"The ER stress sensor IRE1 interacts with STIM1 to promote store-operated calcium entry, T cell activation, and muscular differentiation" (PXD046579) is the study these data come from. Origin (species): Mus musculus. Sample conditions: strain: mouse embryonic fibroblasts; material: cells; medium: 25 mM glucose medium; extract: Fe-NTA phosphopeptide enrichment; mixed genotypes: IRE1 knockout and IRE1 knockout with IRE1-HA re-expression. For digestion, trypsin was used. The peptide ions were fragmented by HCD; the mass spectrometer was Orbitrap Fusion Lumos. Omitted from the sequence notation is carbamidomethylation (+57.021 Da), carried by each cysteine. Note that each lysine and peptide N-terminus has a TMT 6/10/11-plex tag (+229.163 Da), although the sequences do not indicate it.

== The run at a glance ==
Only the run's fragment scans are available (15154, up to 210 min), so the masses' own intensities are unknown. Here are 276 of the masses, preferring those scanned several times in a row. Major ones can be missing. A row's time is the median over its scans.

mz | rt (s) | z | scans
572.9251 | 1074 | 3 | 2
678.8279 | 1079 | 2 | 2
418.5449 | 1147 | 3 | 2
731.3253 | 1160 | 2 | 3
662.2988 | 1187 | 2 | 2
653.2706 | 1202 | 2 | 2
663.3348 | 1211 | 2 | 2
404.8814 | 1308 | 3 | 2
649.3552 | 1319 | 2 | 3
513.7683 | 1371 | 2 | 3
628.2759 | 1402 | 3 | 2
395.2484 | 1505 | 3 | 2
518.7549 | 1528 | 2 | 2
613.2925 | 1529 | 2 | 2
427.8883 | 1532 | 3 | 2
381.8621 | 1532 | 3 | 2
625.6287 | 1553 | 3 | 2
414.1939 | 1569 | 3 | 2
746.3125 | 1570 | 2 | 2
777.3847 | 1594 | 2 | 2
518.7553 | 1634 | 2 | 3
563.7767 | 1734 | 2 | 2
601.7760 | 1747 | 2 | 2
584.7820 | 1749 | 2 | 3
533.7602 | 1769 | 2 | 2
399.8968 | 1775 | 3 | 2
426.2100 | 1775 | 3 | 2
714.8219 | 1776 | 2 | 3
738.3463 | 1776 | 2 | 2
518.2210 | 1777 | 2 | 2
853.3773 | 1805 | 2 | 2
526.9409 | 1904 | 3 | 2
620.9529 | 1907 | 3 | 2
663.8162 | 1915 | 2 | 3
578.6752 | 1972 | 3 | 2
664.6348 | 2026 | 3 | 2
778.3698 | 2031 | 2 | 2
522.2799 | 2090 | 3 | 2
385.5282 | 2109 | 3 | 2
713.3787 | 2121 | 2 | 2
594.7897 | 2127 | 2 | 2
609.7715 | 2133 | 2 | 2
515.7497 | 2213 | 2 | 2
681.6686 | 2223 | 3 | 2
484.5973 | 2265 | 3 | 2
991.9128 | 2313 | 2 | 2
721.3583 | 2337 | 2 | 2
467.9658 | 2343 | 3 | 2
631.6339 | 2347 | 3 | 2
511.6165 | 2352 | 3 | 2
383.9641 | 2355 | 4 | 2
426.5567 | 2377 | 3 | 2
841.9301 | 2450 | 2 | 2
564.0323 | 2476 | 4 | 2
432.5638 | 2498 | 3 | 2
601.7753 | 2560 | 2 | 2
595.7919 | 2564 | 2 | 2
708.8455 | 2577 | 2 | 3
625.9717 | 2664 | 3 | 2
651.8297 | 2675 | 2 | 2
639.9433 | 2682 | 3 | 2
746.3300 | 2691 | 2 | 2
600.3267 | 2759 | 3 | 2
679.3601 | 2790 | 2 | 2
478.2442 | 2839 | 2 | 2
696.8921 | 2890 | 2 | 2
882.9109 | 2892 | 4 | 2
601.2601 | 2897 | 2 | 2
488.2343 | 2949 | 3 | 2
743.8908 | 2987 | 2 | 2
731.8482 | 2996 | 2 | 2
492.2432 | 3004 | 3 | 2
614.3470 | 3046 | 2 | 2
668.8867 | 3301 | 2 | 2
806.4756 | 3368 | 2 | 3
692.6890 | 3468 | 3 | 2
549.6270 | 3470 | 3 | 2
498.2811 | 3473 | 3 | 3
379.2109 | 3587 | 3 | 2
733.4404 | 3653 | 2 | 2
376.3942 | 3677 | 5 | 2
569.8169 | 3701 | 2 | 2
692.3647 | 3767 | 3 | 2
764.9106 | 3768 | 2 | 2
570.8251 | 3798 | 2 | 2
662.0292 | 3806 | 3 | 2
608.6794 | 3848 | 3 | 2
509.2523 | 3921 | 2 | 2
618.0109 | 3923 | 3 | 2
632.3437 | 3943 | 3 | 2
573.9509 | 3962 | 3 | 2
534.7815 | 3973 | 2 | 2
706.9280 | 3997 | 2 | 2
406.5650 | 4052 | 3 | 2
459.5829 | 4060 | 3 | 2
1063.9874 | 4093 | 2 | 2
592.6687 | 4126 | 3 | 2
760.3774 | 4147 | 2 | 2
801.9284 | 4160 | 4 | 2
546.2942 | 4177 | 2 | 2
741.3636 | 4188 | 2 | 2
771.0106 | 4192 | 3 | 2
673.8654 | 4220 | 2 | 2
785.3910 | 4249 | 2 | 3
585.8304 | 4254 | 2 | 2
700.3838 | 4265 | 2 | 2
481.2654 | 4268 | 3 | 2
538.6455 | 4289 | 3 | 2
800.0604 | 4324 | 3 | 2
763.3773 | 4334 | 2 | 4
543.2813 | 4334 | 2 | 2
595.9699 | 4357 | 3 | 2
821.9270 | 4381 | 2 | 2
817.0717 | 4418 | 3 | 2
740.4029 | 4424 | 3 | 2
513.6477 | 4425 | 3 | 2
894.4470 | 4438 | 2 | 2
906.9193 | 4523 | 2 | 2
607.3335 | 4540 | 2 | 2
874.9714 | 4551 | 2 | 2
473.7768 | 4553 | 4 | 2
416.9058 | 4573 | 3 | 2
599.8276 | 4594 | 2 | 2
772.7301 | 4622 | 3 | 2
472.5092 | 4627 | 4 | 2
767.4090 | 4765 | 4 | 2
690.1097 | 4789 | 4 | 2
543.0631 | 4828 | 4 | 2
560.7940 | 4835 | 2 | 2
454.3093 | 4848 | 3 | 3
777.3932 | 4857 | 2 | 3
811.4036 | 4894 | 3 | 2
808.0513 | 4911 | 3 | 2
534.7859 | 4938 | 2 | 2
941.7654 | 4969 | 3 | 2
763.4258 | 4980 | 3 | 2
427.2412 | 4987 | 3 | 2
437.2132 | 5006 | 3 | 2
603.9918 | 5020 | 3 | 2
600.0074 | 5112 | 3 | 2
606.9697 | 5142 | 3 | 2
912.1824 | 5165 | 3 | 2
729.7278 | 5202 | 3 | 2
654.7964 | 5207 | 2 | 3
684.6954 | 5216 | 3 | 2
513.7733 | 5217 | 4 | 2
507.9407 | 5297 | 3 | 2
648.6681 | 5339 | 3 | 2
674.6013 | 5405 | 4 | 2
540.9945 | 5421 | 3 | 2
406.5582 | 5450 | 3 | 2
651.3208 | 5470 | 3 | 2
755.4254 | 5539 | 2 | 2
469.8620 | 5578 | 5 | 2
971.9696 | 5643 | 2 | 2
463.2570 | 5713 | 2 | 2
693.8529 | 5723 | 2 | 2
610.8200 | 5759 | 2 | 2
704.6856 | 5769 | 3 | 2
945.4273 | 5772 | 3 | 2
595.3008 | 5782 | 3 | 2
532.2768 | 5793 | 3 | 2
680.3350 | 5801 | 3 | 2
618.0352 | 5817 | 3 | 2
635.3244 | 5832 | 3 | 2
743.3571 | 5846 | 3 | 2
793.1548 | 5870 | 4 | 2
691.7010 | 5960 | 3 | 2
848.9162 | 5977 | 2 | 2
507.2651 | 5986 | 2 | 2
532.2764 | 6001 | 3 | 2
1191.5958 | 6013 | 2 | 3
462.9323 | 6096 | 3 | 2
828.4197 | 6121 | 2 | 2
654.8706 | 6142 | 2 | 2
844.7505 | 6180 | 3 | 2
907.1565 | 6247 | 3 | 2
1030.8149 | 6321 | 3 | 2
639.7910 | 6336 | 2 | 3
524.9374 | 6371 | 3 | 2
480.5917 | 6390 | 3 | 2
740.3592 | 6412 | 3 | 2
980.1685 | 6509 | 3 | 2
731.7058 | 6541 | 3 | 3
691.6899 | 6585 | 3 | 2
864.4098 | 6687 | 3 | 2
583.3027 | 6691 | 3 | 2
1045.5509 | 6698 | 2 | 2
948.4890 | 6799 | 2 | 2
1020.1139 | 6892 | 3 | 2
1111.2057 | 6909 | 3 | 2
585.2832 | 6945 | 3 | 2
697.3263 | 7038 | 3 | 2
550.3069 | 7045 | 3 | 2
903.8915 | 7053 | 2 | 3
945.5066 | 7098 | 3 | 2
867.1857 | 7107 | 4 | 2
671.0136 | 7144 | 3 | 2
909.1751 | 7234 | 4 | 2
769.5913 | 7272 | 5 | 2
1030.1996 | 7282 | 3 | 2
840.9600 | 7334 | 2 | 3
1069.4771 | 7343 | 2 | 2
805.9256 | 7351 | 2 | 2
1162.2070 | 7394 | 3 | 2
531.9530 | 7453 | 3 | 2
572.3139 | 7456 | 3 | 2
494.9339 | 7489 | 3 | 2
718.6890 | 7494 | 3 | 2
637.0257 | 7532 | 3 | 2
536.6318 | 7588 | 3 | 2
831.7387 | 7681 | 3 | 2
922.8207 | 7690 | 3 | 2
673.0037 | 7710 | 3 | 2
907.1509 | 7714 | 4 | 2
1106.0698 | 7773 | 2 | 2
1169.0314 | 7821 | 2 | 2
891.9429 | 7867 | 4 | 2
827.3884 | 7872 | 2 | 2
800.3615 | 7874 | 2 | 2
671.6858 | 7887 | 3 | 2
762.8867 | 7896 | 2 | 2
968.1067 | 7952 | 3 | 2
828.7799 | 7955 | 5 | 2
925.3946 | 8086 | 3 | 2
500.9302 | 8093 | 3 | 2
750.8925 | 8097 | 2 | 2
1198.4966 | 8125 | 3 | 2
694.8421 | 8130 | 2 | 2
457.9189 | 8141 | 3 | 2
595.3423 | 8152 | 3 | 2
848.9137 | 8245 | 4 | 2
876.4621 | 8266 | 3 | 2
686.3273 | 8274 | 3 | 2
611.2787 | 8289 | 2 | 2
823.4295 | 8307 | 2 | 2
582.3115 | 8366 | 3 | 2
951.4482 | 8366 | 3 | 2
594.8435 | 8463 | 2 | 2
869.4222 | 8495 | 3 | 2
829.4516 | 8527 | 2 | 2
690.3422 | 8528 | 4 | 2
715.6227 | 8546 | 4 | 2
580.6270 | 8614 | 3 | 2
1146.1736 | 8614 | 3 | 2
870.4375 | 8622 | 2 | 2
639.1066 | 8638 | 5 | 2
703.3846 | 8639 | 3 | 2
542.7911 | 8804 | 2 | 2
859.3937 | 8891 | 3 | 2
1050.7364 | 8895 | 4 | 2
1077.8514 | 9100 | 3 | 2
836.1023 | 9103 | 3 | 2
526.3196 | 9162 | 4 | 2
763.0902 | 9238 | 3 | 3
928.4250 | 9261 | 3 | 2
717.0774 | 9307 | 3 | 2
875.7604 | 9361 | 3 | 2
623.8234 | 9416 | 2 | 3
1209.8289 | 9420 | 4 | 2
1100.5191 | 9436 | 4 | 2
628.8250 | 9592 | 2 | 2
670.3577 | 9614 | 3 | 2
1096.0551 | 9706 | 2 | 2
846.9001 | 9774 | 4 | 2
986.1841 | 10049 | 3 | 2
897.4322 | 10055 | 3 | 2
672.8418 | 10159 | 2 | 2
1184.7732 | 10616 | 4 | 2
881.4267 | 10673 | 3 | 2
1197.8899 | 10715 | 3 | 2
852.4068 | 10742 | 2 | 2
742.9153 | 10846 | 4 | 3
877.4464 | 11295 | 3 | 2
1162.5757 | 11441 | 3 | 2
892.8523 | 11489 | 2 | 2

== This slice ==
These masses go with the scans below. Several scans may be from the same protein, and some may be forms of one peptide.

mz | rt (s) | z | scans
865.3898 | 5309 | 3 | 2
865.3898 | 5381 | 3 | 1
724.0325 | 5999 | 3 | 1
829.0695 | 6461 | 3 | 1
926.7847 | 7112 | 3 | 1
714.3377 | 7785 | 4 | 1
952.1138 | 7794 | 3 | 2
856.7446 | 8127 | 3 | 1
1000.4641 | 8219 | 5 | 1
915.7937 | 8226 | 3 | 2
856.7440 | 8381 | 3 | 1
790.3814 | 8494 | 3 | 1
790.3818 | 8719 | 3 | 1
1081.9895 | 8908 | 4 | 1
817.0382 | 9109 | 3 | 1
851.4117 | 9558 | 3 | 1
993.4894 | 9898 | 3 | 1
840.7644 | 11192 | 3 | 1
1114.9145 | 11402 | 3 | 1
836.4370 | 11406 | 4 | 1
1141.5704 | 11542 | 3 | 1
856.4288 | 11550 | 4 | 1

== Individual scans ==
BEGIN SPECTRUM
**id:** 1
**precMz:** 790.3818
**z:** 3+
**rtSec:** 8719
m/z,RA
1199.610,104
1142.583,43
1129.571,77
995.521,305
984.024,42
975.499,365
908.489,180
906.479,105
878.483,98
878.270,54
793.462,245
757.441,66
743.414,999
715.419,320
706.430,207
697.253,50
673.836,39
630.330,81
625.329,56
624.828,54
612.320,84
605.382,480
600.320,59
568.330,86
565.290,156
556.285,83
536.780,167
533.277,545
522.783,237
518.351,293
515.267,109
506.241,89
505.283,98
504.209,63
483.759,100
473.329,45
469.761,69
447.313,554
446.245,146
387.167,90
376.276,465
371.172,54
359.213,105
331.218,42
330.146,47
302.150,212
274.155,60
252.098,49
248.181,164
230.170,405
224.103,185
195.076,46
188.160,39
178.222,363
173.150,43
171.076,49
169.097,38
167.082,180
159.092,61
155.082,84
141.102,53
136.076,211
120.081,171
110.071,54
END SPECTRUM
Peptide matches:
  ESSPLYS(ph)PGFSDSTSAAK (confidence 0.99)
Identified fragments: 376.276 [y1]; 447.313 [y2]; 518.351 [y3]; 605.382 [y4]; 706.430 [y5]; 793.462 [y6]; 908.489 [y7]; 995.521 [y8]; 1142.583 [y9]; 1199.610 [y10]; 359.213 [b1]; 446.245 [b2]; 533.277 [b3]; 630.330 [b4]; 743.414 [b5]; 906.479 [b6]; 515.267 [b3-H2O]; 612.320 [b4-H2O]; 975.499 [b7-H3PO4]; 1129.571 [b9-H3PO4]; 331.218 [a1]; 505.283 [a3]; 715.419 [a5]; 878.483 [a6]; 155.082 [int(PG)]; 302.150 [int(PGF)]; 504.209 [int(PGFSD)]; 120.081 [Imm-F]; 136.076 [Imm-Y]; 230.170 [tag ion]

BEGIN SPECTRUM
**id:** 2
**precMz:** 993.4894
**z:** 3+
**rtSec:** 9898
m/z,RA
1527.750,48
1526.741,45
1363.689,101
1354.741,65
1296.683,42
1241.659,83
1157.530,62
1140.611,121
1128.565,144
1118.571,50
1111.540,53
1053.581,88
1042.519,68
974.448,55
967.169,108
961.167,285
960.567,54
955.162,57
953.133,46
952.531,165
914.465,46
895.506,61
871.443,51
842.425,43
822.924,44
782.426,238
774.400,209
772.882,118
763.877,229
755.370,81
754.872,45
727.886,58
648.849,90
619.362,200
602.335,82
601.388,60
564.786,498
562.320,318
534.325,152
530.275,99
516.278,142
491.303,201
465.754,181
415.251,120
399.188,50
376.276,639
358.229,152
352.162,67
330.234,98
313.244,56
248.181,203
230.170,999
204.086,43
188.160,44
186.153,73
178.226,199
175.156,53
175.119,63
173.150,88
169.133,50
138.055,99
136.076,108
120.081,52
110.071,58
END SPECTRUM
Peptide matches:
  QGFPDRES(ph)PVSDLTSTGLYQDK (confidence 0.99)
Identified fragments: 376.276 [y1]; 491.303 [y2]; 619.362 [y3]; 782.426 [y4]; 895.506 [y5]; 952.531 [y6]; 1053.581 [y7]; 1140.611 [y8]; 1241.659 [y9]; 1354.741 [y10]; 358.229 [b1]; 415.251 [b2]; 562.320 [b3]; 774.400 [b5]; 465.754 [b6(2+)]; 530.275 [b7(2+)]; 602.335 [y3-NH3]; 1042.519 [b7-NH3]; 1128.565 [b8-H3PO4]; 564.786 [b8-H3PO4(2+)]; 1526.741 [b12-H3PO4]; 763.877 [b12-H3PO4(2+)]; 914.465 [b15-H3PO4(2+)]; 330.234 [a1]; 534.325 [a3]; 399.188 [int(PVSD)]; 120.081 [Imm-F]; 136.076 [Imm-Y]; 230.170 [tag ion]; 1527.750 [b12-H3PO4+i]

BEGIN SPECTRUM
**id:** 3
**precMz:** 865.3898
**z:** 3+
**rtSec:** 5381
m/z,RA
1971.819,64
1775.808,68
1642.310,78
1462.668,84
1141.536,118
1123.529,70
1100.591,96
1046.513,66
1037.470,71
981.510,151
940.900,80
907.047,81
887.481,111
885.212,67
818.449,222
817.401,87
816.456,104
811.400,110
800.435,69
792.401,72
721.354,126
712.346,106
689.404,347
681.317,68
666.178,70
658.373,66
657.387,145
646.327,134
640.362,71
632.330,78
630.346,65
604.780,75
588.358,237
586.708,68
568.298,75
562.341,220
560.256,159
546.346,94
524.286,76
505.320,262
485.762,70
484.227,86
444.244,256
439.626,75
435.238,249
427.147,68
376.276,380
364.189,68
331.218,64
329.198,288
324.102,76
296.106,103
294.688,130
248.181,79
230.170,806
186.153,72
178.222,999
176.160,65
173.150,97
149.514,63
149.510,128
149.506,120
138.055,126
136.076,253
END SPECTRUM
Peptide matches:
  TTRS(ph)PDTSAYCYETM(ox)EK (confidence 0.95)
Identified fragments: 376.276 [y1]; 505.320 [y2]; 331.218 [b1]; 294.688 [b3(2+)]; 484.227 [b6(2+)]; 588.358 [y3-CH4SO]; 689.404 [y4-CH4SO]; 818.449 [y5-CH4SO]; 981.510 [y6-CH4SO]; 1141.536 [y7-CH4SO]; 1462.668 [y10-CH4SO]; 1775.808 [y13-CH4SO]; 657.387 [b4-H3PO4]; 329.198 [b4-H3PO4(2+)]; 435.238 [b6-H3PO4(2+)]; 485.762 [b7-H3PO4(2+)]; 604.780 [b9-H2O(2+)]; 646.327 [b10-H3PO4(2+)]; 136.076 [Imm-Y]; 230.170 [tag ion]

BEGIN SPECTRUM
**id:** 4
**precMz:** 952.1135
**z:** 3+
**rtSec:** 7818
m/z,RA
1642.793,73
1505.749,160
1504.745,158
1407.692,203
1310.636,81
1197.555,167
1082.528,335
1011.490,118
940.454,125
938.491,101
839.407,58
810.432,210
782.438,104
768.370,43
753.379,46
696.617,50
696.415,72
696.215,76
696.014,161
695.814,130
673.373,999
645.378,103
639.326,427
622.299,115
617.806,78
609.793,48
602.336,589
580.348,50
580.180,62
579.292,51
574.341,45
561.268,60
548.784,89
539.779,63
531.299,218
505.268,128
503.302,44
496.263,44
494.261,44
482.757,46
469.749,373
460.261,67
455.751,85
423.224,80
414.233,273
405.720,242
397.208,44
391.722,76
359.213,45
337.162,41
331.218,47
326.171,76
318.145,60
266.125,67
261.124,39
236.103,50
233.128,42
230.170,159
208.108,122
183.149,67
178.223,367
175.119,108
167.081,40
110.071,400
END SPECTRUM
Peptide matches:
  ETAAAHQASSS(ph)PPIDAATAEPYGFR (confidence 0.75)
  ETAAAHQAS(ph)SSPPIDAATAEPYGFR (confidence 0.15)
  ETAAAHQASS(ph)SPPIDAATAEPYGFR (confidence 0.10)
Identified fragments, assuming the first: 175.119 [y1]; 639.326 [y5]; 768.370 [y6]; 839.407 [y7]; 940.454 [y8]; 1011.490 [y9]; 1082.528 [y10]; 1197.555 [y11]; 1310.636 [y12]; 1407.692 [y13]; 1504.745 [y14]; 359.213 [b1]; 460.261 [b2]; 531.299 [b3]; 602.336 [b4]; 673.373 [b5]; 810.432 [b6]; 405.720 [b6(2+)]; 938.491 [b7]; 469.749 [b7(2+)]; 505.268 [b8(2+)]; 548.784 [b9(2+)]; 622.299 [y5-NH3]; 496.263 [b8-H2O(2+)]; 539.779 [b9-H2O(2+)]; 331.218 [a1]; 503.302 [a3]; 574.341 [a4]; 645.378 [a5]; 782.438 [a6]; 233.128 [int(PY-CO)]; 261.124 [int(PY)]; 266.125 [int(HQ)]; 318.145 [int(PYG)]; 326.171 [int(PID)]; 337.162 [int(AHQ)]; 397.208 [int(PIDA)]; 423.224 [int(PPID)]; 494.261 [int(PPIDA)]; 110.071 [Imm-H]; 230.170 [tag ion]; 1505.749 [y14+i]

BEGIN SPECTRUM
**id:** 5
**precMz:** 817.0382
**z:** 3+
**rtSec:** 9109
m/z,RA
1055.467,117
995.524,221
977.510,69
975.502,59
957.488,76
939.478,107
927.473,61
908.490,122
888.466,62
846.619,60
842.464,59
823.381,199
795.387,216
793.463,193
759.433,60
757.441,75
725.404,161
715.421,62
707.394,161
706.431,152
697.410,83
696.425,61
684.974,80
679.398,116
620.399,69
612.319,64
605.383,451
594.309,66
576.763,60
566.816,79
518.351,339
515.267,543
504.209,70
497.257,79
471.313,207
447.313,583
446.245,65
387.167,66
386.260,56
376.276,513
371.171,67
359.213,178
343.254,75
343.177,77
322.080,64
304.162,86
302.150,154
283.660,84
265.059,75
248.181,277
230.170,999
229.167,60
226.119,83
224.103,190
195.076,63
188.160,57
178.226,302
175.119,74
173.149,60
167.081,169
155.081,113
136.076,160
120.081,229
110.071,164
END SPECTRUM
Relative to scan 1, this peptide measures about 79.97 Da heavier. Shared peaks include scan 1's y1, y2, y3, y4, y5, y6, y7 and y8. Moved by the same mass: scan 1's b5 to 823.381.
Peptide matches:
  ESS(ph)PLYS(ph)PGFSDSTSAAK (confidence 0.95)
Identified fragments: 376.276 [y1]; 447.313 [y2]; 518.351 [y3]; 605.383 [y4]; 706.431 [y5]; 793.463 [y6]; 908.490 [y7]; 995.524 [y8]; 359.213 [b1]; 446.245 [b2]; 823.381 [b5]; 977.510 [y8-H2O]; 515.267 [b3-H3PO4]; 612.319 [b4-H3PO4]; 725.404 [b5-H3PO4]; 888.466 [b6-H3PO4]; 1055.467 [b7-H3PO4]; 795.387 [a5]; 155.081 [int(PG)]; 265.059 [int(S(ph)P)]; 302.150 [int(PGF)]; 322.080 [int(S(ph)PG)]; 504.209 [int(PGFSD)]; 120.081 [Imm-F]; 136.076 [Imm-Y]; 230.170 [tag ion]

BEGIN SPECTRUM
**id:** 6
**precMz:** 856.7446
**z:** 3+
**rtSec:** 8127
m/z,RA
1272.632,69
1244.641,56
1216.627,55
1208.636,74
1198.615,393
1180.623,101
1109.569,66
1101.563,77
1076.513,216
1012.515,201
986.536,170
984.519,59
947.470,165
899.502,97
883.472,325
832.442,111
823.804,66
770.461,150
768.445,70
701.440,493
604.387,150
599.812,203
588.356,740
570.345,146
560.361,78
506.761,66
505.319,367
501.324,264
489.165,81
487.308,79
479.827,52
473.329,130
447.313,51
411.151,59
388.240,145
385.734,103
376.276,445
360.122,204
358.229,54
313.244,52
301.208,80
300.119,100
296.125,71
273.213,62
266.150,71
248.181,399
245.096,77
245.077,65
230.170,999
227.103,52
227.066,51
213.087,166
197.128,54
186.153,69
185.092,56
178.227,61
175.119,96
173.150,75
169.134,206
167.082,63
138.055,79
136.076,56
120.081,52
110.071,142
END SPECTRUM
Peptide matches:
  ASLSPM(ox)DEPVPDSES(ph)PVEK (confidence 0.99)
Identified fragments: 376.276 [y1]; 505.319 [y2]; 604.387 [y3]; 701.440 [y4]; 301.208 [b1]; 388.240 [b2]; 501.324 [b3]; 588.356 [b4]; 832.442 [b6]; 947.470 [b7]; 1076.513 [b8]; 1272.632 [b10]; 487.308 [y2-H2O]; 770.461 [y5-H3PO4]; 385.734 [y5-H3PO4(2+)]; 899.502 [y6-H3PO4]; 986.536 [y7-H3PO4]; 1101.563 [y8-H3PO4]; 1198.615 [y9-H3PO4]; 599.812 [y9-H3PO4(2+)]; 570.345 [b4-H2O]; 768.445 [b6-CH4SO]; 883.472 [b7-CH4SO]; 1012.515 [b8-CH4SO]; 1109.569 [b9-CH4SO]; 1208.636 [b10-CH4SO]; 273.213 [a1]; 473.329 [a3]; 560.361 [a4]; 1244.641 [a10]; 167.082 [int(SP-H2O)]; 169.134 [int(PV-CO)]; 185.092 [int(SP)]; 197.128 [int(PV)]; 213.087 [int(PD)]; 227.066 [int(DE-H2O)]; 227.103 [int(EP)]; 245.077 [int(DE)]; 245.096 [int(PM(ox))]; 300.119 [int(PDS)]; 360.122 [int(PM(ox)D)]; 489.165 [int(PM(ox)DE)]; 230.170 [tag ion]

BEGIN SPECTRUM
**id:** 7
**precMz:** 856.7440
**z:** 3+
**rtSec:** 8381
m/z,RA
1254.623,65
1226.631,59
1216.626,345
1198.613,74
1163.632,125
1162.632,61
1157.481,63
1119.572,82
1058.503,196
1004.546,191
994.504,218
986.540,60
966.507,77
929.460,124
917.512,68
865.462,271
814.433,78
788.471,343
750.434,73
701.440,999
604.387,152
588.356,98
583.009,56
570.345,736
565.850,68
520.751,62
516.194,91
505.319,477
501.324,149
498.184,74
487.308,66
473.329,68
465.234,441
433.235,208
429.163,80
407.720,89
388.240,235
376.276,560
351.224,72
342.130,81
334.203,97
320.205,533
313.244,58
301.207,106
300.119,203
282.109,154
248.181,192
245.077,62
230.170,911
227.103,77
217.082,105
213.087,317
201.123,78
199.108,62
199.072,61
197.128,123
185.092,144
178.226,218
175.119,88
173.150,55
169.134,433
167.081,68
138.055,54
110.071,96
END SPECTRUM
The same precursor as scan 6, but 4 min later. A modification may sit on another residue here, which would move the fragments between the two sites. Shared peaks include scan 6's b1, b2, b3, y1, y2, y3 and y4.
Peptide matches:
  ASLS(ph)PM(ox)DEPVPDSESPVEK (confidence 0.99)
Identified fragments: 376.276 [y1]; 505.319 [y2]; 604.387 [y3]; 701.440 [y4]; 351.224 [y4(2+)]; 788.471 [y5]; 917.512 [y6]; 1004.546 [y7]; 1119.572 [y8]; 1216.626 [y9]; 301.207 [b1]; 388.240 [b2]; 501.324 [b3]; 487.308 [y2-H2O]; 986.540 [y7-H2O]; 1198.613 [y9-H2O]; 570.345 [b4-H3PO4]; 814.433 [b6-H3PO4]; 929.460 [b7-H3PO4]; 1058.503 [b8-H3PO4]; 1254.623 [b10-H3PO4]; 473.329 [a3]; 167.081 [int(SP-H2O)]; 169.134 [int(PV-CO)]; 185.092 [int(SP)]; 197.128 [int(PV)]; 199.072 [int(SE-H2O)]; 199.108 [int(EP-CO)]; 201.123 [int(SL)]; 213.087 [int(PD)]; 217.082 [int(SE)]; 227.103 [int(EP)]; 245.077 [int(DE)]; 282.109 [int(PDS-H2O)]; 300.119 [int(PDS)]; 342.130 [int(DEP)]; 429.163 [int(PDSE)]; 516.194 [int(PDSES)]; 230.170 [tag ion]

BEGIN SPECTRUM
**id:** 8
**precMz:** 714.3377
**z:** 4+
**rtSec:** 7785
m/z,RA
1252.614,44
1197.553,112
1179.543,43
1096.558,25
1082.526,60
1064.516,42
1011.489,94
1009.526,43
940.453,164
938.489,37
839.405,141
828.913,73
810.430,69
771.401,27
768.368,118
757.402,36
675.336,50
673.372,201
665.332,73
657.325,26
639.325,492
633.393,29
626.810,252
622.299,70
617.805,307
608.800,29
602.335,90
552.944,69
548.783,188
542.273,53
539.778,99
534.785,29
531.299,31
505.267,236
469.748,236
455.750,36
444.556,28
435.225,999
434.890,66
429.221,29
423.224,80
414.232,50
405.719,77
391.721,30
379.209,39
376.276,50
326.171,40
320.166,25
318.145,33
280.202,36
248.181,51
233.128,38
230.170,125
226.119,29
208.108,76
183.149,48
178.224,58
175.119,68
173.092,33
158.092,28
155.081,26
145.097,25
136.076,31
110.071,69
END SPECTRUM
Peptide matches:
  ETAAAHQASSS(ph)PPIDAATAEPYGFR (confidence 0.70)
  ETAAAHQASS(ph)SPPIDAATAEPYGFR (confidence 0.25)
Identified fragments, assuming the first: 175.119 [y1]; 379.209 [y3]; 542.273 [y4]; 639.325 [y5]; 320.166 [y5(2+)]; 768.368 [y6]; 839.405 [y7]; 940.453 [y8]; 1011.489 [y9]; 1082.526 [y10]; 1197.553 [y11]; 531.299 [b3]; 602.335 [b4]; 673.372 [b5]; 810.430 [b6]; 405.719 [b6(2+)]; 938.489 [b7]; 469.748 [b7(2+)]; 1009.526 [b8]; 505.267 [b8(2+)]; 1096.558 [b9]; 548.783 [b9(2+)]; 158.092 [y1-NH3]; 622.299 [y5-NH3]; 1064.516 [y10-H2O]; 1179.543 [y11-H2O]; 539.778 [b9-H2O(2+)]; 1252.614 [b11-H3PO4]; 626.810 [b11-H3PO4(2+)]; 675.336 [b12-H3PO4(2+)]; 145.097 [int(TA-CO)]; 155.081 [int(TA-H2O)]; 173.092 [int(TA)]; 318.145 [int(PYG)]; 326.171 [int(PID)]; 423.224 [int(PPID)]; 110.071 [Imm-H]; 136.076 [Imm-Y]; 230.170 [tag ion]

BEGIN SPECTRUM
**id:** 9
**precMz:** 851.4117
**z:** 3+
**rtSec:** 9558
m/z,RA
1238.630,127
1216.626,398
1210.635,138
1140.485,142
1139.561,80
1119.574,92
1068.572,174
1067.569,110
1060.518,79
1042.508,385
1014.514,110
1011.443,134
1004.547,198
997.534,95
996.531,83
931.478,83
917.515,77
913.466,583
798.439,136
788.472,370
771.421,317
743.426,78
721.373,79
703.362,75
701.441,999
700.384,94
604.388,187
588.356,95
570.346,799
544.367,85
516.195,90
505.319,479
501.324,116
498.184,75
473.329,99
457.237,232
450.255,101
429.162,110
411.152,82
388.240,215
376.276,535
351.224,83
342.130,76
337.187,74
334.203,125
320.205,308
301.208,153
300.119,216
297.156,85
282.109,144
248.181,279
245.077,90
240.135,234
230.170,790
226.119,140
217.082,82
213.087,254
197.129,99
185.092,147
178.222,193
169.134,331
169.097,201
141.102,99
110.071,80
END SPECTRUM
Compared with scan 7, this peptide measures about 16.00 Da lighter. The peaks in common include scan 7's y3, y4, y4(2+), y5, y6, y7, y8 and y9.
Peptide matches:
  ASLS(ph)PMDEPVPDSESPVEK (confidence 0.99)
Identified fragments: 376.276 [y1]; 505.319 [y2]; 604.388 [y3]; 701.441 [y4]; 351.224 [y4(2+)]; 788.472 [y5]; 917.515 [y6]; 1004.547 [y7]; 1119.574 [y8]; 1216.626 [y9]; 301.208 [b1]; 388.240 [b2]; 501.324 [b3]; 1011.443 [b7]; 1140.485 [b8]; 450.255 [y6-H2O(2+)]; 570.346 [b4-H3PO4]; 798.439 [b6-H3PO4]; 913.466 [b7-H3PO4]; 1042.508 [b8-H3PO4]; 1139.561 [b9-H3PO4]; 1238.630 [b10-H3PO4]; 473.329 [a3]; 169.134 [int(PV-CO)]; 185.092 [int(SP)]; 197.129 [int(PV)]; 213.087 [int(PD)]; 217.082 [int(SE)]; 245.077 [int(DE)]; 282.109 [int(PDS-H2O)]; 300.119 [int(PDS)]; 342.130 [int(DEP)]; 429.162 [int(PDSE)]; 516.195 [int(PDSES)]; 230.170 [tag ion]

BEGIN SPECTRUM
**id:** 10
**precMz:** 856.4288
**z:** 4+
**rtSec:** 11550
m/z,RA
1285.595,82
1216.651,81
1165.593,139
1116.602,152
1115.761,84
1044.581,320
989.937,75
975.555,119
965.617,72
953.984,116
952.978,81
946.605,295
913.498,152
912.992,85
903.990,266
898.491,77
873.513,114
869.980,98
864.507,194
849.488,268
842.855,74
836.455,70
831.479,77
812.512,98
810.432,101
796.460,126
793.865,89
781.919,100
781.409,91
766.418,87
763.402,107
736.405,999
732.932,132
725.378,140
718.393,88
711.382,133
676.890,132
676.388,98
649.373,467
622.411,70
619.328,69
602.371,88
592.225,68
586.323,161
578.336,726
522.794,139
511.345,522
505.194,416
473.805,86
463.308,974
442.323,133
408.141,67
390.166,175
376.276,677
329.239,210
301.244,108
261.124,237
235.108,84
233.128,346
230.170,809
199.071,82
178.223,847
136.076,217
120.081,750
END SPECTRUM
Peptide matches:
  VLS(ph)PLRS(ph)PPLLGSESPYEDFLSADSK (confidence 0.99)
Identified fragments: 376.276 [y1]; 463.308 [y2]; 578.336 [y3]; 649.373 [y4]; 736.405 [y5]; 849.488 [y6]; 329.239 [b1]; 442.323 [b2]; 975.555 [b6]; 725.378 [b10(2+)]; 781.919 [b11(2+)]; 810.432 [b12(2+)]; 718.393 [y5-H2O]; 831.479 [y6-H2O]; 511.345 [b3-H3PO4]; 1044.581 [b7-H3PO4]; 522.794 [b7-H3PO4(2+)]; 676.388 [b10-H3PO4(2+)]; 732.932 [b11-H3PO4(2+)]; 912.992 [b15-H3PO4(2+)]; 952.978 [b15-H2O(2+)]; 301.244 [a1]; 233.128 [int(PY-CO)]; 261.124 [int(PY)]; 390.166 [int(PYE)]; 408.141 [int(YED)]; 505.194 [int(PYED)]; 120.081 [Imm-F]; 136.076 [Imm-Y]; 230.170 [tag ion]; 676.890 [b10-H3PO4(2+)+i]; 913.498 [b15-H3PO4(2+)+i]

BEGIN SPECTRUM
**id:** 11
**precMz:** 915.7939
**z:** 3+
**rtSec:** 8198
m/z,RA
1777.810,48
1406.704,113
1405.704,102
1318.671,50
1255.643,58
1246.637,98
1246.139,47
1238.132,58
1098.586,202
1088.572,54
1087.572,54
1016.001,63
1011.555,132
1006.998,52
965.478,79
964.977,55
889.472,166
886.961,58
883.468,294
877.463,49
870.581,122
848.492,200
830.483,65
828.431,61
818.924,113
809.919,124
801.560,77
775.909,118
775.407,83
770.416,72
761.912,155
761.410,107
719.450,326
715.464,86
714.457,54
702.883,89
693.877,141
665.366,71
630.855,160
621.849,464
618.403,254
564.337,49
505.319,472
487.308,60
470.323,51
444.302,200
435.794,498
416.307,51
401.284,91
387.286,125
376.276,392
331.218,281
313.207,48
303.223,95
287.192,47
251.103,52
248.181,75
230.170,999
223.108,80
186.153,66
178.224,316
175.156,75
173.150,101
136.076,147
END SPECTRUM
Peptide matches:
  TIKS(ph)PCDSGYSYETIEK (confidence 0.99)
Identified fragments: 376.276 [y1]; 505.319 [y2]; 618.403 [y3]; 719.450 [y4]; 848.492 [y5]; 1011.555 [y6]; 1098.586 [y7]; 1318.671 [y9]; 1405.704 [y10]; 1777.810 [y13]; 331.218 [b1]; 444.302 [b2]; 801.560 [b3]; 401.284 [b3(2+)]; 487.308 [y2-H2O]; 830.483 [y5-H2O]; 870.581 [b4-H3PO4]; 435.794 [b4-H3PO4(2+)]; 564.337 [b6-H3PO4(2+)]; 621.849 [b7-H3PO4(2+)]; 665.366 [b8-H3PO4(2+)]; 693.877 [b9-H3PO4(2+)]; 775.407 [b10-H3PO4(2+)]; 818.924 [b11-H3PO4(2+)]; 964.977 [b13-H3PO4(2+)]; 303.223 [a1]; 416.307 [a2]; 223.108 [int(YS-CO)]; 251.103 [int(YS)]; 136.076 [Imm-Y]; 230.170 [tag ion]; 775.909 [b10-H3PO4(2+)+i]; 965.478 [b13-H3PO4(2+)+i]; 1406.704 [y10+i]

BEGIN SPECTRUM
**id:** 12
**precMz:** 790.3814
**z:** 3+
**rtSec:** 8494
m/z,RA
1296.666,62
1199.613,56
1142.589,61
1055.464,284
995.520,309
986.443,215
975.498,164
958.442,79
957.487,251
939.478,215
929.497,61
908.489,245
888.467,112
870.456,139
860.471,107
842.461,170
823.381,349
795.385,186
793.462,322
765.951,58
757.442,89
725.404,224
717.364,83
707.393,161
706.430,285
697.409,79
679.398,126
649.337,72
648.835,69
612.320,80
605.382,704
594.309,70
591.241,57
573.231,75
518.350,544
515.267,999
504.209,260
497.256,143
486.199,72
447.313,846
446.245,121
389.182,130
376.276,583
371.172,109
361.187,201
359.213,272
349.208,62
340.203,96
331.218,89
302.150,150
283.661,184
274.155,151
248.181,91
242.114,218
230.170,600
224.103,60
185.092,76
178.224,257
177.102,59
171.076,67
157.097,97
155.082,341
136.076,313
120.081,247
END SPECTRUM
Same precursor as scan 1, but 4 min earlier. A modification may sit on another residue here, which would move the fragments between the two sites. Shared peaks include scan 1's y3, y4, y5, y6, y7, y8, y9 and y10.
Peptide matches:
  ESS(ph)PLYSPGFSDSTSAAK (confidence 0.98)
Identified fragments: 376.276 [y1]; 447.313 [y2]; 518.350 [y3]; 605.382 [y4]; 706.430 [y5]; 793.462 [y6]; 908.489 [y7]; 995.520 [y8]; 1142.589 [y9]; 1199.613 [y10]; 1296.666 [y11]; 648.835 [y11(2+)]; 359.213 [b1]; 446.245 [b2]; 823.381 [b5]; 986.443 [b6]; 515.267 [b3-H3PO4]; 612.320 [b4-H3PO4]; 725.404 [b5-H3PO4]; 888.467 [b6-H3PO4]; 975.498 [b7-H3PO4]; 1055.464 [b7-H2O]; 331.218 [a1]; 795.385 [a5]; 958.442 [a6]; 155.082 [int(PG)]; 157.097 [int(SP-CO)]; 185.092 [int(SP)]; 224.103 [int(SPG-H2O)]; 242.114 [int(SPG)]; 302.150 [int(PGF)]; 389.182 [int(SPGF)]; 504.209 [int(PGFSD)]; 591.241 [int(PGFSDS)]; 120.081 [Imm-F]; 136.076 [Imm-Y]; 230.170 [tag ion]; 649.337 [y11(2+)+i]

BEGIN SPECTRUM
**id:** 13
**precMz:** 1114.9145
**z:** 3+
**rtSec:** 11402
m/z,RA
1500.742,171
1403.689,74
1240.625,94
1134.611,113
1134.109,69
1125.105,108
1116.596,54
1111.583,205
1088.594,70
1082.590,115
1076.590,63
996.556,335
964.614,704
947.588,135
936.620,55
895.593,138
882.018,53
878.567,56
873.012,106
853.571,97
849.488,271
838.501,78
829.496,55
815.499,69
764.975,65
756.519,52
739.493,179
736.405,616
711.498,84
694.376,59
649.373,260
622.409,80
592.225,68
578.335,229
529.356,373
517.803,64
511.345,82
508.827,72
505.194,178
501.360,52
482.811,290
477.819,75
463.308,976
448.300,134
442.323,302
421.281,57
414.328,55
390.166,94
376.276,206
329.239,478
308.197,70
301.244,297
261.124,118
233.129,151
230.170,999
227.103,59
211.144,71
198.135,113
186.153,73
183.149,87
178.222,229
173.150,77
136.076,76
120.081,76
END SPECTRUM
Compared with scan 10, this peptide measures about 79.96 Da lighter. Recurring here: that scan's b1, b2, y1, y2, y3, y4, y5 and y6. Moved by the same mass: that scan's b6 to 895.593.
Peptide matches:
  VLSPLRS(ph)PPLLGSESPYEDFLSADSK (confidence 0.95)
Identified fragments: 376.276 [y1]; 463.308 [y2]; 578.335 [y3]; 649.373 [y4]; 736.405 [y5]; 849.488 [y6]; 996.556 [y7]; 1111.583 [y8]; 1240.625 [y9]; 1403.689 [y10]; 1500.742 [y11]; 329.239 [b1]; 442.323 [b2]; 529.356 [b3]; 739.493 [b5]; 895.593 [b6]; 448.300 [b6(2+)]; 511.345 [b3-H2O]; 878.567 [b6-NH3]; 964.614 [b7-H3PO4]; 482.811 [b7-H3PO4(2+)]; 764.975 [b13-H3PO4(2+)]; 829.496 [b14-H3PO4(2+)]; 873.012 [b15-H3PO4(2+)]; 1125.105 [b19-H3PO4(2+)]; 301.244 [a1]; 414.328 [a2]; 501.360 [a3]; 711.498 [a5]; 183.149 [int(PL-CO)]; 211.144 [int(PL)]; 233.129 [int(PY-CO)]; 261.124 [int(PY)]; 308.197 [int(PPL)]; 390.166 [int(PYE)]; 421.281 [int(PPLL)]; 505.194 [int(PYED)]; 120.081 [Imm-F]; 136.076 [Imm-Y]; 230.170 [tag ion]

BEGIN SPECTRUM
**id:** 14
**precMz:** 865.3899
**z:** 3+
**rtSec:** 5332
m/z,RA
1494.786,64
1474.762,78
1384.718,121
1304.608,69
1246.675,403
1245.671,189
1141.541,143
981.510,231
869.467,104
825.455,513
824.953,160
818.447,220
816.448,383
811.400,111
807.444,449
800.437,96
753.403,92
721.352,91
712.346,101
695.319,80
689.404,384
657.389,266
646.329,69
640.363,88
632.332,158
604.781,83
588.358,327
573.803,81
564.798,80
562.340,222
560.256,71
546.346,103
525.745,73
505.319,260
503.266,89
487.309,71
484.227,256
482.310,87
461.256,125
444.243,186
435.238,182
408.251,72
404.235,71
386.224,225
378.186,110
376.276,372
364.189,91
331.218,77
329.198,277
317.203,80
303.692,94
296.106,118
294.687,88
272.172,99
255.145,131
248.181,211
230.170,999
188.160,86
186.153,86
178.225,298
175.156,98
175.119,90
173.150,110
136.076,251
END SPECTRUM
The same precursor as scan 3. The peaks in common include that scan's b1, b3(2+), b6(2+), y1 and y2.
Peptide matches:
  TTRS(ph)PDTSAYCYETM(ox)EK (confidence 0.99)
Identified fragments: 376.276 [y1]; 505.319 [y2]; 753.403 [y4]; 331.218 [b1]; 294.687 [b3(2+)]; 378.186 [b4(2+)]; 484.227 [b6(2+)]; 695.319 [b10(2+)]; 487.309 [y2-H2O]; 588.358 [y3-CH4SO]; 689.404 [y4-CH4SO]; 818.447 [y5-CH4SO]; 981.510 [y6-CH4SO]; 1141.541 [y7-CH4SO]; 1304.608 [y8-CH4SO]; 657.389 [b4-H3PO4]; 329.198 [b4-H3PO4(2+)]; 869.467 [b6-H3PO4]; 435.238 [b6-H3PO4(2+)]; 525.745 [b7-H2O(2+)]; 564.798 [b9-H3PO4(2+)]; 604.781 [b9-H2O(2+)]; 646.329 [b10-H3PO4(2+)]; 136.076 [Imm-Y]; 230.170 [tag ion]

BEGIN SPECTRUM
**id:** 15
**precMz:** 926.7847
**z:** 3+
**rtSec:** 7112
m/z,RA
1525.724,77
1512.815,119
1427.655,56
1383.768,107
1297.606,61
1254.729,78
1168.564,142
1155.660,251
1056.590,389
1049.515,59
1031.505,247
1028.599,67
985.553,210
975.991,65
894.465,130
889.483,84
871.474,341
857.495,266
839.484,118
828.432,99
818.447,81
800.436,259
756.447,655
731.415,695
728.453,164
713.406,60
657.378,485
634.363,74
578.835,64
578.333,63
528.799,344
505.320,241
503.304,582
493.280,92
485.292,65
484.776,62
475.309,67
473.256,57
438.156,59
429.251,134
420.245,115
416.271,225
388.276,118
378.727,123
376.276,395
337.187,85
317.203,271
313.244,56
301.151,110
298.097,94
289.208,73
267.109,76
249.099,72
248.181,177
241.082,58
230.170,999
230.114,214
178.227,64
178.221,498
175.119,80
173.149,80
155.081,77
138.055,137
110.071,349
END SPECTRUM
Peptide matches:
  SVSPGVTQAVVEEHCAS(ph)PEEK (confidence 0.99)
Identified fragments: 376.276 [y1]; 505.320 [y2]; 634.363 [y3]; 731.415 [y4]; 317.203 [b1]; 416.271 [b2]; 503.304 [b3]; 657.378 [b5]; 756.447 [b6]; 857.495 [b7]; 985.553 [b8]; 1056.590 [b9]; 1155.660 [b10]; 1254.729 [b11]; 1383.768 [b12]; 1512.815 [b13]; 713.406 [y4-H2O]; 800.436 [y5-H3PO4]; 871.474 [y6-H3PO4]; 1031.505 [y7-H3PO4]; 1168.564 [y8-H3PO4]; 1297.606 [y9-H3PO4]; 1525.724 [y11-H3PO4]; 485.292 [b3-H2O]; 839.484 [b7-H2O]; 289.208 [a1]; 388.276 [a2]; 475.309 [a3]; 728.453 [a6]; 1028.599 [a9]; 155.081 [int(PG)]; 230.114 [int(TQ)]; 249.099 [int(EH-H2O)]; 267.109 [int(EH)]; 298.097 [int(HC)]; 301.151 [int(TQA)]; 110.071 [Imm-H]; 230.170 [tag ion]

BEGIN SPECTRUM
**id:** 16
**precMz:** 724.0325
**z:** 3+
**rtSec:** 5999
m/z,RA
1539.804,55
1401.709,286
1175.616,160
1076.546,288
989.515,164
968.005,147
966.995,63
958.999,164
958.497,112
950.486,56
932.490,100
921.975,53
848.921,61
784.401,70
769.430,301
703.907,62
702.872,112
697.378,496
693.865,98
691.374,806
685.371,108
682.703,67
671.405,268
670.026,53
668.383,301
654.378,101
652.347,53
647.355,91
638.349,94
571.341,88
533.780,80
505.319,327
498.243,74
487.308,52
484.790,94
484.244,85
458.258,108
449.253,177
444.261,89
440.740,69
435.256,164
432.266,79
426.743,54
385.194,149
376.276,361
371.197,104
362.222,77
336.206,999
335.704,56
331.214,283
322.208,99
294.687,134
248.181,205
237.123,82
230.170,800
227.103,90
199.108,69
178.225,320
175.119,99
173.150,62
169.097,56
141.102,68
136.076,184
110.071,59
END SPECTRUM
Peptide matches:
  TTRT(ph)PEVSGYTYEK (confidence 0.99)
Identified fragments: 376.276 [y1]; 505.319 [y2]; 668.383 [y3]; 769.430 [y4]; 932.490 [y5]; 989.515 [y6]; 1076.546 [y7]; 1175.616 [y8]; 1401.709 [y10]; 331.214 [b1]; 432.266 [b2]; 294.687 [b3(2+)]; 385.194 [b4(2+)]; 498.243 [b6(2+)]; 487.308 [y2-H2O]; 571.341 [b3-NH3]; 671.405 [b4-H3PO4]; 336.206 [b4-H3PO4(2+)]; 449.253 [b6-H3PO4(2+)]; 652.347 [b10-H3PO4(2+)]; 702.872 [b11-H3PO4(2+)]; 784.401 [b12-H3PO4(2+)]; 848.921 [b13-H3PO4(2+)]; 691.374 [prec-H3PO4(3+)]; 199.108 [int(PE-CO)]; 227.103 [int(PE)]; 136.076 [Imm-Y]; 230.170 [tag ion]

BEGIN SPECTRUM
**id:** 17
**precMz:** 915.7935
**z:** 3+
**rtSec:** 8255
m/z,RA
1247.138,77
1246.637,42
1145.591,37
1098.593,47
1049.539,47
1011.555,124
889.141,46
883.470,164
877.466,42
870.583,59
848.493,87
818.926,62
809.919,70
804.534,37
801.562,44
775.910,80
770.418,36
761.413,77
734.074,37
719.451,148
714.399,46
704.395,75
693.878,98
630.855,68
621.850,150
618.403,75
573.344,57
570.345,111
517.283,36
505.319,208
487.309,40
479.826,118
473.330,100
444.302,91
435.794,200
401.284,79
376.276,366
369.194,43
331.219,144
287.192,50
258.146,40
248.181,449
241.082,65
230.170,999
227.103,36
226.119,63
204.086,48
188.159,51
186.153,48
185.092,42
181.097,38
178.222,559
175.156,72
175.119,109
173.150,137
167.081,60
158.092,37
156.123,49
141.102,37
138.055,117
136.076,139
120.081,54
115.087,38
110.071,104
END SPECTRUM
Same precursor as scan 11. Recurring here: that scan's b3(2+), y1, y2, y3, y4, y5, y6 and y7.
Peptide matches:
  TIKS(ph)PCDSGYSYETIEK (confidence 0.98)
Identified fragments: 376.276 [y1]; 505.319 [y2]; 618.403 [y3]; 719.451 [y4]; 848.493 [y5]; 1011.555 [y6]; 1098.593 [y7]; 331.219 [b1]; 444.302 [b2]; 801.562 [b3]; 401.284 [b3(2+)]; 487.309 [y2-H2O]; 870.583 [b4-H3PO4]; 435.794 [b4-H3PO4(2+)]; 621.850 [b7-H3PO4(2+)]; 693.878 [b9-H3PO4(2+)]; 818.926 [b11-H3PO4(2+)]; 136.076 [Imm-Y]; 230.170 [tag ion]

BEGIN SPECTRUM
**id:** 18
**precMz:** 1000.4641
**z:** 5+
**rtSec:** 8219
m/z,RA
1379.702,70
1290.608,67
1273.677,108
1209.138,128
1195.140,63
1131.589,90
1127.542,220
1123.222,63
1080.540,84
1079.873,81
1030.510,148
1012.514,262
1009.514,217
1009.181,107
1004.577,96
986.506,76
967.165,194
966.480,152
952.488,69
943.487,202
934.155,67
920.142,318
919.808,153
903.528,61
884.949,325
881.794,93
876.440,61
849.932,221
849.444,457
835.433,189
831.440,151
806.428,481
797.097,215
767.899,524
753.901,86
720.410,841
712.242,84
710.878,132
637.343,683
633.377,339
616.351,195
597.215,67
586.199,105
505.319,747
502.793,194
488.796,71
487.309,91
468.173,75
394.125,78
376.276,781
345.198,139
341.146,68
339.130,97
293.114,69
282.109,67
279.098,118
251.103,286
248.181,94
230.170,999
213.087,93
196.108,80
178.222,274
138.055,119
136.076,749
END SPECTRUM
Peptide matches:
  DSGGKTPGDFNYAYQKPENAAGS(ph)PDEEDYDYESQEK (confidence 0.98)
Identified fragments: 376.276 [y1]; 505.319 [y2]; 633.377 [y3]; 720.410 [y4]; 849.444 [y5]; 1012.514 [y6]; 1127.542 [y7]; 1290.608 [y8]; 345.198 [b1]; 903.528 [b5]; 1004.577 [b6]; 502.793 [b6(2+)]; 1273.677 [b9]; 637.343 [b9(2+)]; 710.878 [b10(2+)]; 767.899 [b11(2+)]; 884.949 [b13(2+)]; 966.480 [b14(2+)]; 1030.510 [b15(2+)]; 1209.138 [b16(2+)]; 806.428 [b16(3+)]; 881.794 [b18(3+)]; 919.808 [b19(3+)]; 943.487 [b20(3+)]; 967.165 [b21(3+)]; 487.309 [y2-H2O]; 616.351 [y3-NH3]; 831.440 [y5-H2O]; 876.440 [b13-NH3(2+)]; 213.087 [int(PD)]; 251.103 [int(DY-CO)]; 279.098 [int(DY)]; 293.114 [int(YE)]; 341.146 [int(PEN)]; 394.125 [int(DYD)]; 586.199 [int(PDEED)]; 136.076 [Imm-Y]; 230.170 [tag ion]; 920.142 [b19(3+)+i]

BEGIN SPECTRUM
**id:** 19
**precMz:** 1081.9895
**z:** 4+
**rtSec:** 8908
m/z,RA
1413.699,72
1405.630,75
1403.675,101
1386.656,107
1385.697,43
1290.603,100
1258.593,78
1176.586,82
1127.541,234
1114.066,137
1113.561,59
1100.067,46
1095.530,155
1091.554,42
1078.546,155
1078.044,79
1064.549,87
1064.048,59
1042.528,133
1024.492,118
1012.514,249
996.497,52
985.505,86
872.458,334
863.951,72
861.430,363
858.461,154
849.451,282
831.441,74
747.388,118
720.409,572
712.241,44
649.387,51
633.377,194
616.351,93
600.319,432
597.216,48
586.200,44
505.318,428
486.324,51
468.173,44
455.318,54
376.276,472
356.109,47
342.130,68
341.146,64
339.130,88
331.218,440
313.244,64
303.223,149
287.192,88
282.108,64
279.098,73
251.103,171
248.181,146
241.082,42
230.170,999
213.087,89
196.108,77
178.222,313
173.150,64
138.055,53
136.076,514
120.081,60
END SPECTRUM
Compared with scan 18, this peptide measures about 673.36 Da lighter. Recurring here: that scan's y1, y2, y3, y4, y5, y6, y7 and y8. Shifted by that mass, divided by the ion's charge: that scan's b6 to 331.218 (b1 here), b9 to 600.319 (b4 here), b16(2+) to 872.458 (b11(2+) here).
Peptide matches:
  TPGDFNYAYQKPENAAGS(ph)PDEEDYDYESQEK (confidence 0.99)
Identified fragments: 376.276 [y1]; 505.318 [y2]; 633.377 [y3]; 720.409 [y4]; 849.451 [y5]; 1012.514 [y6]; 1127.541 [y7]; 1290.603 [y8]; 1405.630 [y9]; 331.218 [b1]; 600.319 [b4]; 747.388 [b5]; 861.430 [b6]; 1024.492 [b7]; 1095.530 [b8]; 1258.593 [b9]; 1386.656 [b10]; 872.458 [b11(2+)]; 985.505 [b13(2+)]; 1042.528 [b14(2+)]; 1078.044 [b15(2+)]; 1113.561 [b16(2+)]; 616.351 [y3-NH3]; 831.441 [y5-H2O]; 863.951 [b11-NH3(2+)]; 1176.586 [b18-H3PO4(2+)]; 303.223 [a1]; 996.497 [a7]; 213.087 [int(PD)]; 251.103 [int(DY-CO)]; 279.098 [int(DY)]; 341.146 [int(PEN)]; 342.130 [int(PDE)]; 455.318 [int(KP)]; 486.324 [int(QK)]; 586.200 [int(PDEED)]; 649.387 [int(YQK)]; 120.081 [Imm-F]; 136.076 [Imm-Y]; 230.170 [tag ion]; 1078.546 [b15(2+)+i]; 1114.066 [b16(2+)+i]

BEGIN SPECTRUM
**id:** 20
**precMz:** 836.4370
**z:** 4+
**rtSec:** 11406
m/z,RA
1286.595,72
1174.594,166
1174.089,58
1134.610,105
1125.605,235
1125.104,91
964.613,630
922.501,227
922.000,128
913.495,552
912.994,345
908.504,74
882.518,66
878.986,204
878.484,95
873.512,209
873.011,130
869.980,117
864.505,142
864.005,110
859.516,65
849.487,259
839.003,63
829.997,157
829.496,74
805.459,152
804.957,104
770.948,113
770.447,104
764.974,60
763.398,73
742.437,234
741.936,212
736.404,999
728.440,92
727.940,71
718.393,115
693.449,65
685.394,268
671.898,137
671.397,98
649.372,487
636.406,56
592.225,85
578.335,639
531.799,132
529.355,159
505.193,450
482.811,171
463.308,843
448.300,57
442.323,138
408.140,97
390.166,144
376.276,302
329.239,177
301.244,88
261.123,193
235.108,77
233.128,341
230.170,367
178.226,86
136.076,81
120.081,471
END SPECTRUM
Same neutral mass as scan 13, in a different charge state and at about the same time. The peaks in common include that scan's b3, b6(2+), y1, y2, y3, y4, y5 and y6.
Peptide matches:
  VLSPLRS(ph)PPLLGSESPYEDFLSADSK (confidence 0.98)
Identified fragments: 376.276 [y1]; 463.308 [y2]; 578.335 [y3]; 649.372 [y4]; 736.404 [y5]; 849.487 [y6]; 329.239 [b1]; 442.323 [b2]; 529.355 [b3]; 448.300 [b6(2+)]; 531.799 [b7(2+)]; 685.394 [b10(2+)]; 741.936 [b11(2+)]; 770.447 [b12(2+)]; 878.484 [b14(2+)]; 922.000 [b15(2+)]; 1174.089 [b19(2+)]; 718.393 [y5-H2O]; 964.613 [b7-H3PO4]; 482.811 [b7-H3PO4(2+)]; 636.406 [b10-H3PO4(2+)]; 764.974 [b13-H3PO4(2+)]; 804.957 [b13-H2O(2+)]; 829.496 [b14-H3PO4(2+)]; 873.011 [b15-H3PO4(2+)]; 912.994 [b15-H2O(2+)]; 913.495 [b15-NH3(2+)]; 1125.104 [b19-H3PO4(2+)]; 301.244 [a1]; 233.128 [int(PY-CO)]; 261.123 [int(PY)]; 390.166 [int(PYE)]; 408.140 [int(YED)]; 505.193 [int(PYED)]; 120.081 [Imm-F]; 136.076 [Imm-Y]; 230.170 [tag ion]; 742.437 [b11(2+)+i]; 770.948 [b12(2+)+i]; 805.459 [b13-H2O(2+)+i]; 873.512 [b15-H3PO4(2+)+i]; 922.501 [b15(2+)+i]; 1125.605 [b19-H3PO4(2+)+i]

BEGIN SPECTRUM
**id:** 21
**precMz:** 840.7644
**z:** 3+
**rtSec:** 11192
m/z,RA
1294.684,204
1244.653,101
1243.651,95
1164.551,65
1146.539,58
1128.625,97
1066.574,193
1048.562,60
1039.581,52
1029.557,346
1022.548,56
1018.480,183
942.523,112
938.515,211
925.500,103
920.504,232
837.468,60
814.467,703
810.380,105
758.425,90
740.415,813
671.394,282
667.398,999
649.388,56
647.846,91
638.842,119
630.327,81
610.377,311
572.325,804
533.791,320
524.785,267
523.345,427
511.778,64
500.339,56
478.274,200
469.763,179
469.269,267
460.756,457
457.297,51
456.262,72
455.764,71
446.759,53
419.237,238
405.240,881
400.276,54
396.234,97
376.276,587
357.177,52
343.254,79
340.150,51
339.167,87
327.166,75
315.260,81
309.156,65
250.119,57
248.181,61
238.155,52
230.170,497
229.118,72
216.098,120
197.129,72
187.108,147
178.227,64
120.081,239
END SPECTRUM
Peptide matches:
  LGGDVS(ph)PTQIDVSQFGSFK (confidence 0.98)
Identified fragments: 376.276 [y1]; 523.345 [y2]; 610.377 [y3]; 667.398 [y4]; 814.467 [y5]; 942.523 [y6]; 1029.557 [y7]; 1128.625 [y8]; 1243.651 [y9]; 343.254 [b1]; 400.276 [b2]; 457.297 [b3]; 572.325 [b4]; 671.394 [b5]; 1164.551 [b9]; 649.388 [y4-H2O]; 925.500 [y6-NH3]; 740.415 [b6-H3PO4]; 837.468 [b7-H3PO4]; 938.515 [b8-H3PO4]; 1018.480 [b8-H2O]; 1066.574 [b9-H3PO4]; 1146.539 [b9-H2O]; 1294.684 [b11-H3PO4]; 315.260 [a1]; 187.108 [int(VS)]; 216.098 [int(SQ)]; 229.118 [int(ID)]; 309.156 [int(PTQ-H2O)]; 327.166 [int(PTQ)]; 357.177 [int(QID)]; 120.081 [Imm-F]; 230.170 [tag ion]; 1244.653 [y9+i]

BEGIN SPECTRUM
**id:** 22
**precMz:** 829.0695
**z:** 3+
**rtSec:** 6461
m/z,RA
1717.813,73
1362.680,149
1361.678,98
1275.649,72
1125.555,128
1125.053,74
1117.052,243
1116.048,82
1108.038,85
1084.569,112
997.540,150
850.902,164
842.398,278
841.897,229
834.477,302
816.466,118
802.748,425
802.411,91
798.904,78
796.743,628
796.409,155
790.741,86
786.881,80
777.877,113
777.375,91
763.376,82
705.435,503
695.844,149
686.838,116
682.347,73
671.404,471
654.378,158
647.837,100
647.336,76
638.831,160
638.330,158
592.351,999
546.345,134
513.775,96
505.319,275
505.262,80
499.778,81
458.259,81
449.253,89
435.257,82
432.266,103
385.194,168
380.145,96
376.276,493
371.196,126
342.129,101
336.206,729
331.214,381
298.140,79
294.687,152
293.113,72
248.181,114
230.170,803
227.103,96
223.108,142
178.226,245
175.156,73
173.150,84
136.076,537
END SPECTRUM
Peptide matches:
  TTRT(ph)PEEGGYSYEISEK (confidence 0.99)
Identified fragments: 376.276 [y1]; 505.319 [y2]; 592.351 [y3]; 705.435 [y4]; 834.477 [y5]; 997.540 [y6]; 1084.569 [y7]; 1361.678 [y10]; 331.214 [b1]; 432.266 [b2]; 294.687 [b3(2+)]; 385.194 [b4(2+)]; 816.466 [y5-H2O]; 671.404 [b4-H3PO4]; 336.206 [b4-H3PO4(2+)]; 449.253 [b6-H3PO4(2+)]; 513.775 [b7-H3PO4(2+)]; 695.844 [b11-H3PO4(2+)]; 777.375 [b12-H3PO4(2+)]; 841.897 [b13-H3PO4(2+)]; 796.409 [prec-H3PO4(3+)]; 227.103 [int(PE)]; 293.113 [int(YE)]; 380.145 [int(SYE)]; 136.076 [Imm-Y]; 230.170 [tag ion]; 777.877 [b12-H3PO4(2+)+i]; 842.398 [b13-H3PO4(2+)+i]; 1362.680 [y10+i]

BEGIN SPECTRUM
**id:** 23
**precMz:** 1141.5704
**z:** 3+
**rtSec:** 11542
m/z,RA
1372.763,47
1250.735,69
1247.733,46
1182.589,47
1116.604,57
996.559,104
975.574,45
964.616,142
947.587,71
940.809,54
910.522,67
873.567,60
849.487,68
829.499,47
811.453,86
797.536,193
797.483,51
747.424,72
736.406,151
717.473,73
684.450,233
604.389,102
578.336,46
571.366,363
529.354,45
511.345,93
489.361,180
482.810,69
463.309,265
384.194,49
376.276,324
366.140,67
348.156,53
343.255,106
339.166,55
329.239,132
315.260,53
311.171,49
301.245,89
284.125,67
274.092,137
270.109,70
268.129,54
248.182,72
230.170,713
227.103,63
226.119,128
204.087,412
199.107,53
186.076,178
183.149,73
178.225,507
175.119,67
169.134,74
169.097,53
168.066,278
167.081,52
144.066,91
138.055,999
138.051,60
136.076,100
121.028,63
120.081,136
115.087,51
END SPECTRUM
Same neutral mass as scan 10, in a different charge state and at about the same time. A modification may sit on another residue here, which would move the fragments between the two sites. Shared peaks include that scan's b1, y1, y2, y3, y5 and y6.
Peptide matches:
  VLSPLRS(ph)PPLLGSES(ph)PYEDFLSADSK (confidence 0.55)
  VLSPLRS(ph)PPLLGSESPY(ph)EDFLSADSK (confidence 0.15)
  VLS(ph)PLRSPPLLGSES(ph)PYEDFLSADSK (confidence 0.10)
Identified fragments, assuming the first: 376.276 [y1]; 463.309 [y2]; 578.336 [y3]; 736.406 [y5]; 849.487 [y6]; 996.559 [y7]; 329.239 [b1]; 529.354 [b3]; 511.345 [b3-H2O]; 964.616 [b7-H3PO4]; 482.810 [b7-H3PO4(2+)]; 829.499 [b14-H3PO4(2+)]; 301.245 [a1]; 120.081 [Imm-F]; 136.076 [Imm-Y]; 230.170 [tag ion]

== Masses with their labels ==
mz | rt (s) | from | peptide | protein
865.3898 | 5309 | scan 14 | TTRS(ph)PDTSAYCYETM(ox)EK | Map1b
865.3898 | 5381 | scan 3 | TTRS(ph)PDTSAYCYETM(ox)EK | Map1b
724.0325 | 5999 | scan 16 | TTRT(ph)PEVSGYTYEK | Map1b
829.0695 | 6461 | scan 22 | TTRT(ph)PEEGGYSYEISEK | Map1b
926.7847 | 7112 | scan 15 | SVSPGVTQAVVEEHCAS(ph)PEEK | Map1b
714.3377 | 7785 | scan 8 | ETAAAHQASSS(ph)PPIDAATAEPYGFR (site uncertain) | Map1b
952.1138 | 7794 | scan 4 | ETAAAHQASSS(ph)PPIDAATAEPYGFR (site uncertain) | Map1b
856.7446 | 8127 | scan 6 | ASLSPM(ox)DEPVPDSES(ph)PVEK | Map1b
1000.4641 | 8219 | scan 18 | DSGGKTPGDFNYAYQKPENAAGS(ph)PDEEDYDYESQEK | Map1b
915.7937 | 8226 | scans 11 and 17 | TIKS(ph)PCDSGYSYETIEK | Map1b
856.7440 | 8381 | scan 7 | ASLS(ph)PM(ox)DEPVPDSESPVEK | Map1b
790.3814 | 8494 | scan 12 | ESS(ph)PLYSPGFSDSTSAAK | Map1b
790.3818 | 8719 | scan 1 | ESSPLYS(ph)PGFSDSTSAAK | Map1b
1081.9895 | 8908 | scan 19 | TPGDFNYAYQKPENAAGS(ph)PDEEDYDYESQEK | Map1b
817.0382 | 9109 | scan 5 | ESS(ph)PLYS(ph)PGFSDSTSAAK | Map1b
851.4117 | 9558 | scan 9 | ASLS(ph)PMDEPVPDSESPVEK | Map1b
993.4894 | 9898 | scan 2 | QGFPDRES(ph)PVSDLTSTGLYQDK | Map1b
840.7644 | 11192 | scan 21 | LGGDVS(ph)PTQIDVSQFGSFK | Map1b
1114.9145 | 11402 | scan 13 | VLSPLRS(ph)PPLLGSESPYEDFLSADSK | Map1b
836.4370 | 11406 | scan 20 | VLSPLRS(ph)PPLLGSESPYEDFLSADSK | Map1b
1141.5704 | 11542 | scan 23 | VLSPLRS(ph)PPLLGSES(ph)PYEDFLSADSK (uncertain) | Map1b, if the peptide is right
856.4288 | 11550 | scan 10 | VLS(ph)PLRS(ph)PPLLGSESPYEDFLSADSK | Map1b

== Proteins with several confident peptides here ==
- Scans 1, 2, 3, 4, 5, 6, 7, 8, 9, 10, 11, 12, 13, 14, 15, 16, 17, 18, 19, 20, 21 and 22: 13 peptides of Microtubule-associated protein 1B (Map1b, P14873). These scans cover residues 1291-1311, 1370-1414, 1431-1452, 1492-1510, 1787-1829, 1855-1890, 1908-1924, 1942-1972 and 2027-2043 of its 2464 residues. Scan 23 may belong here too.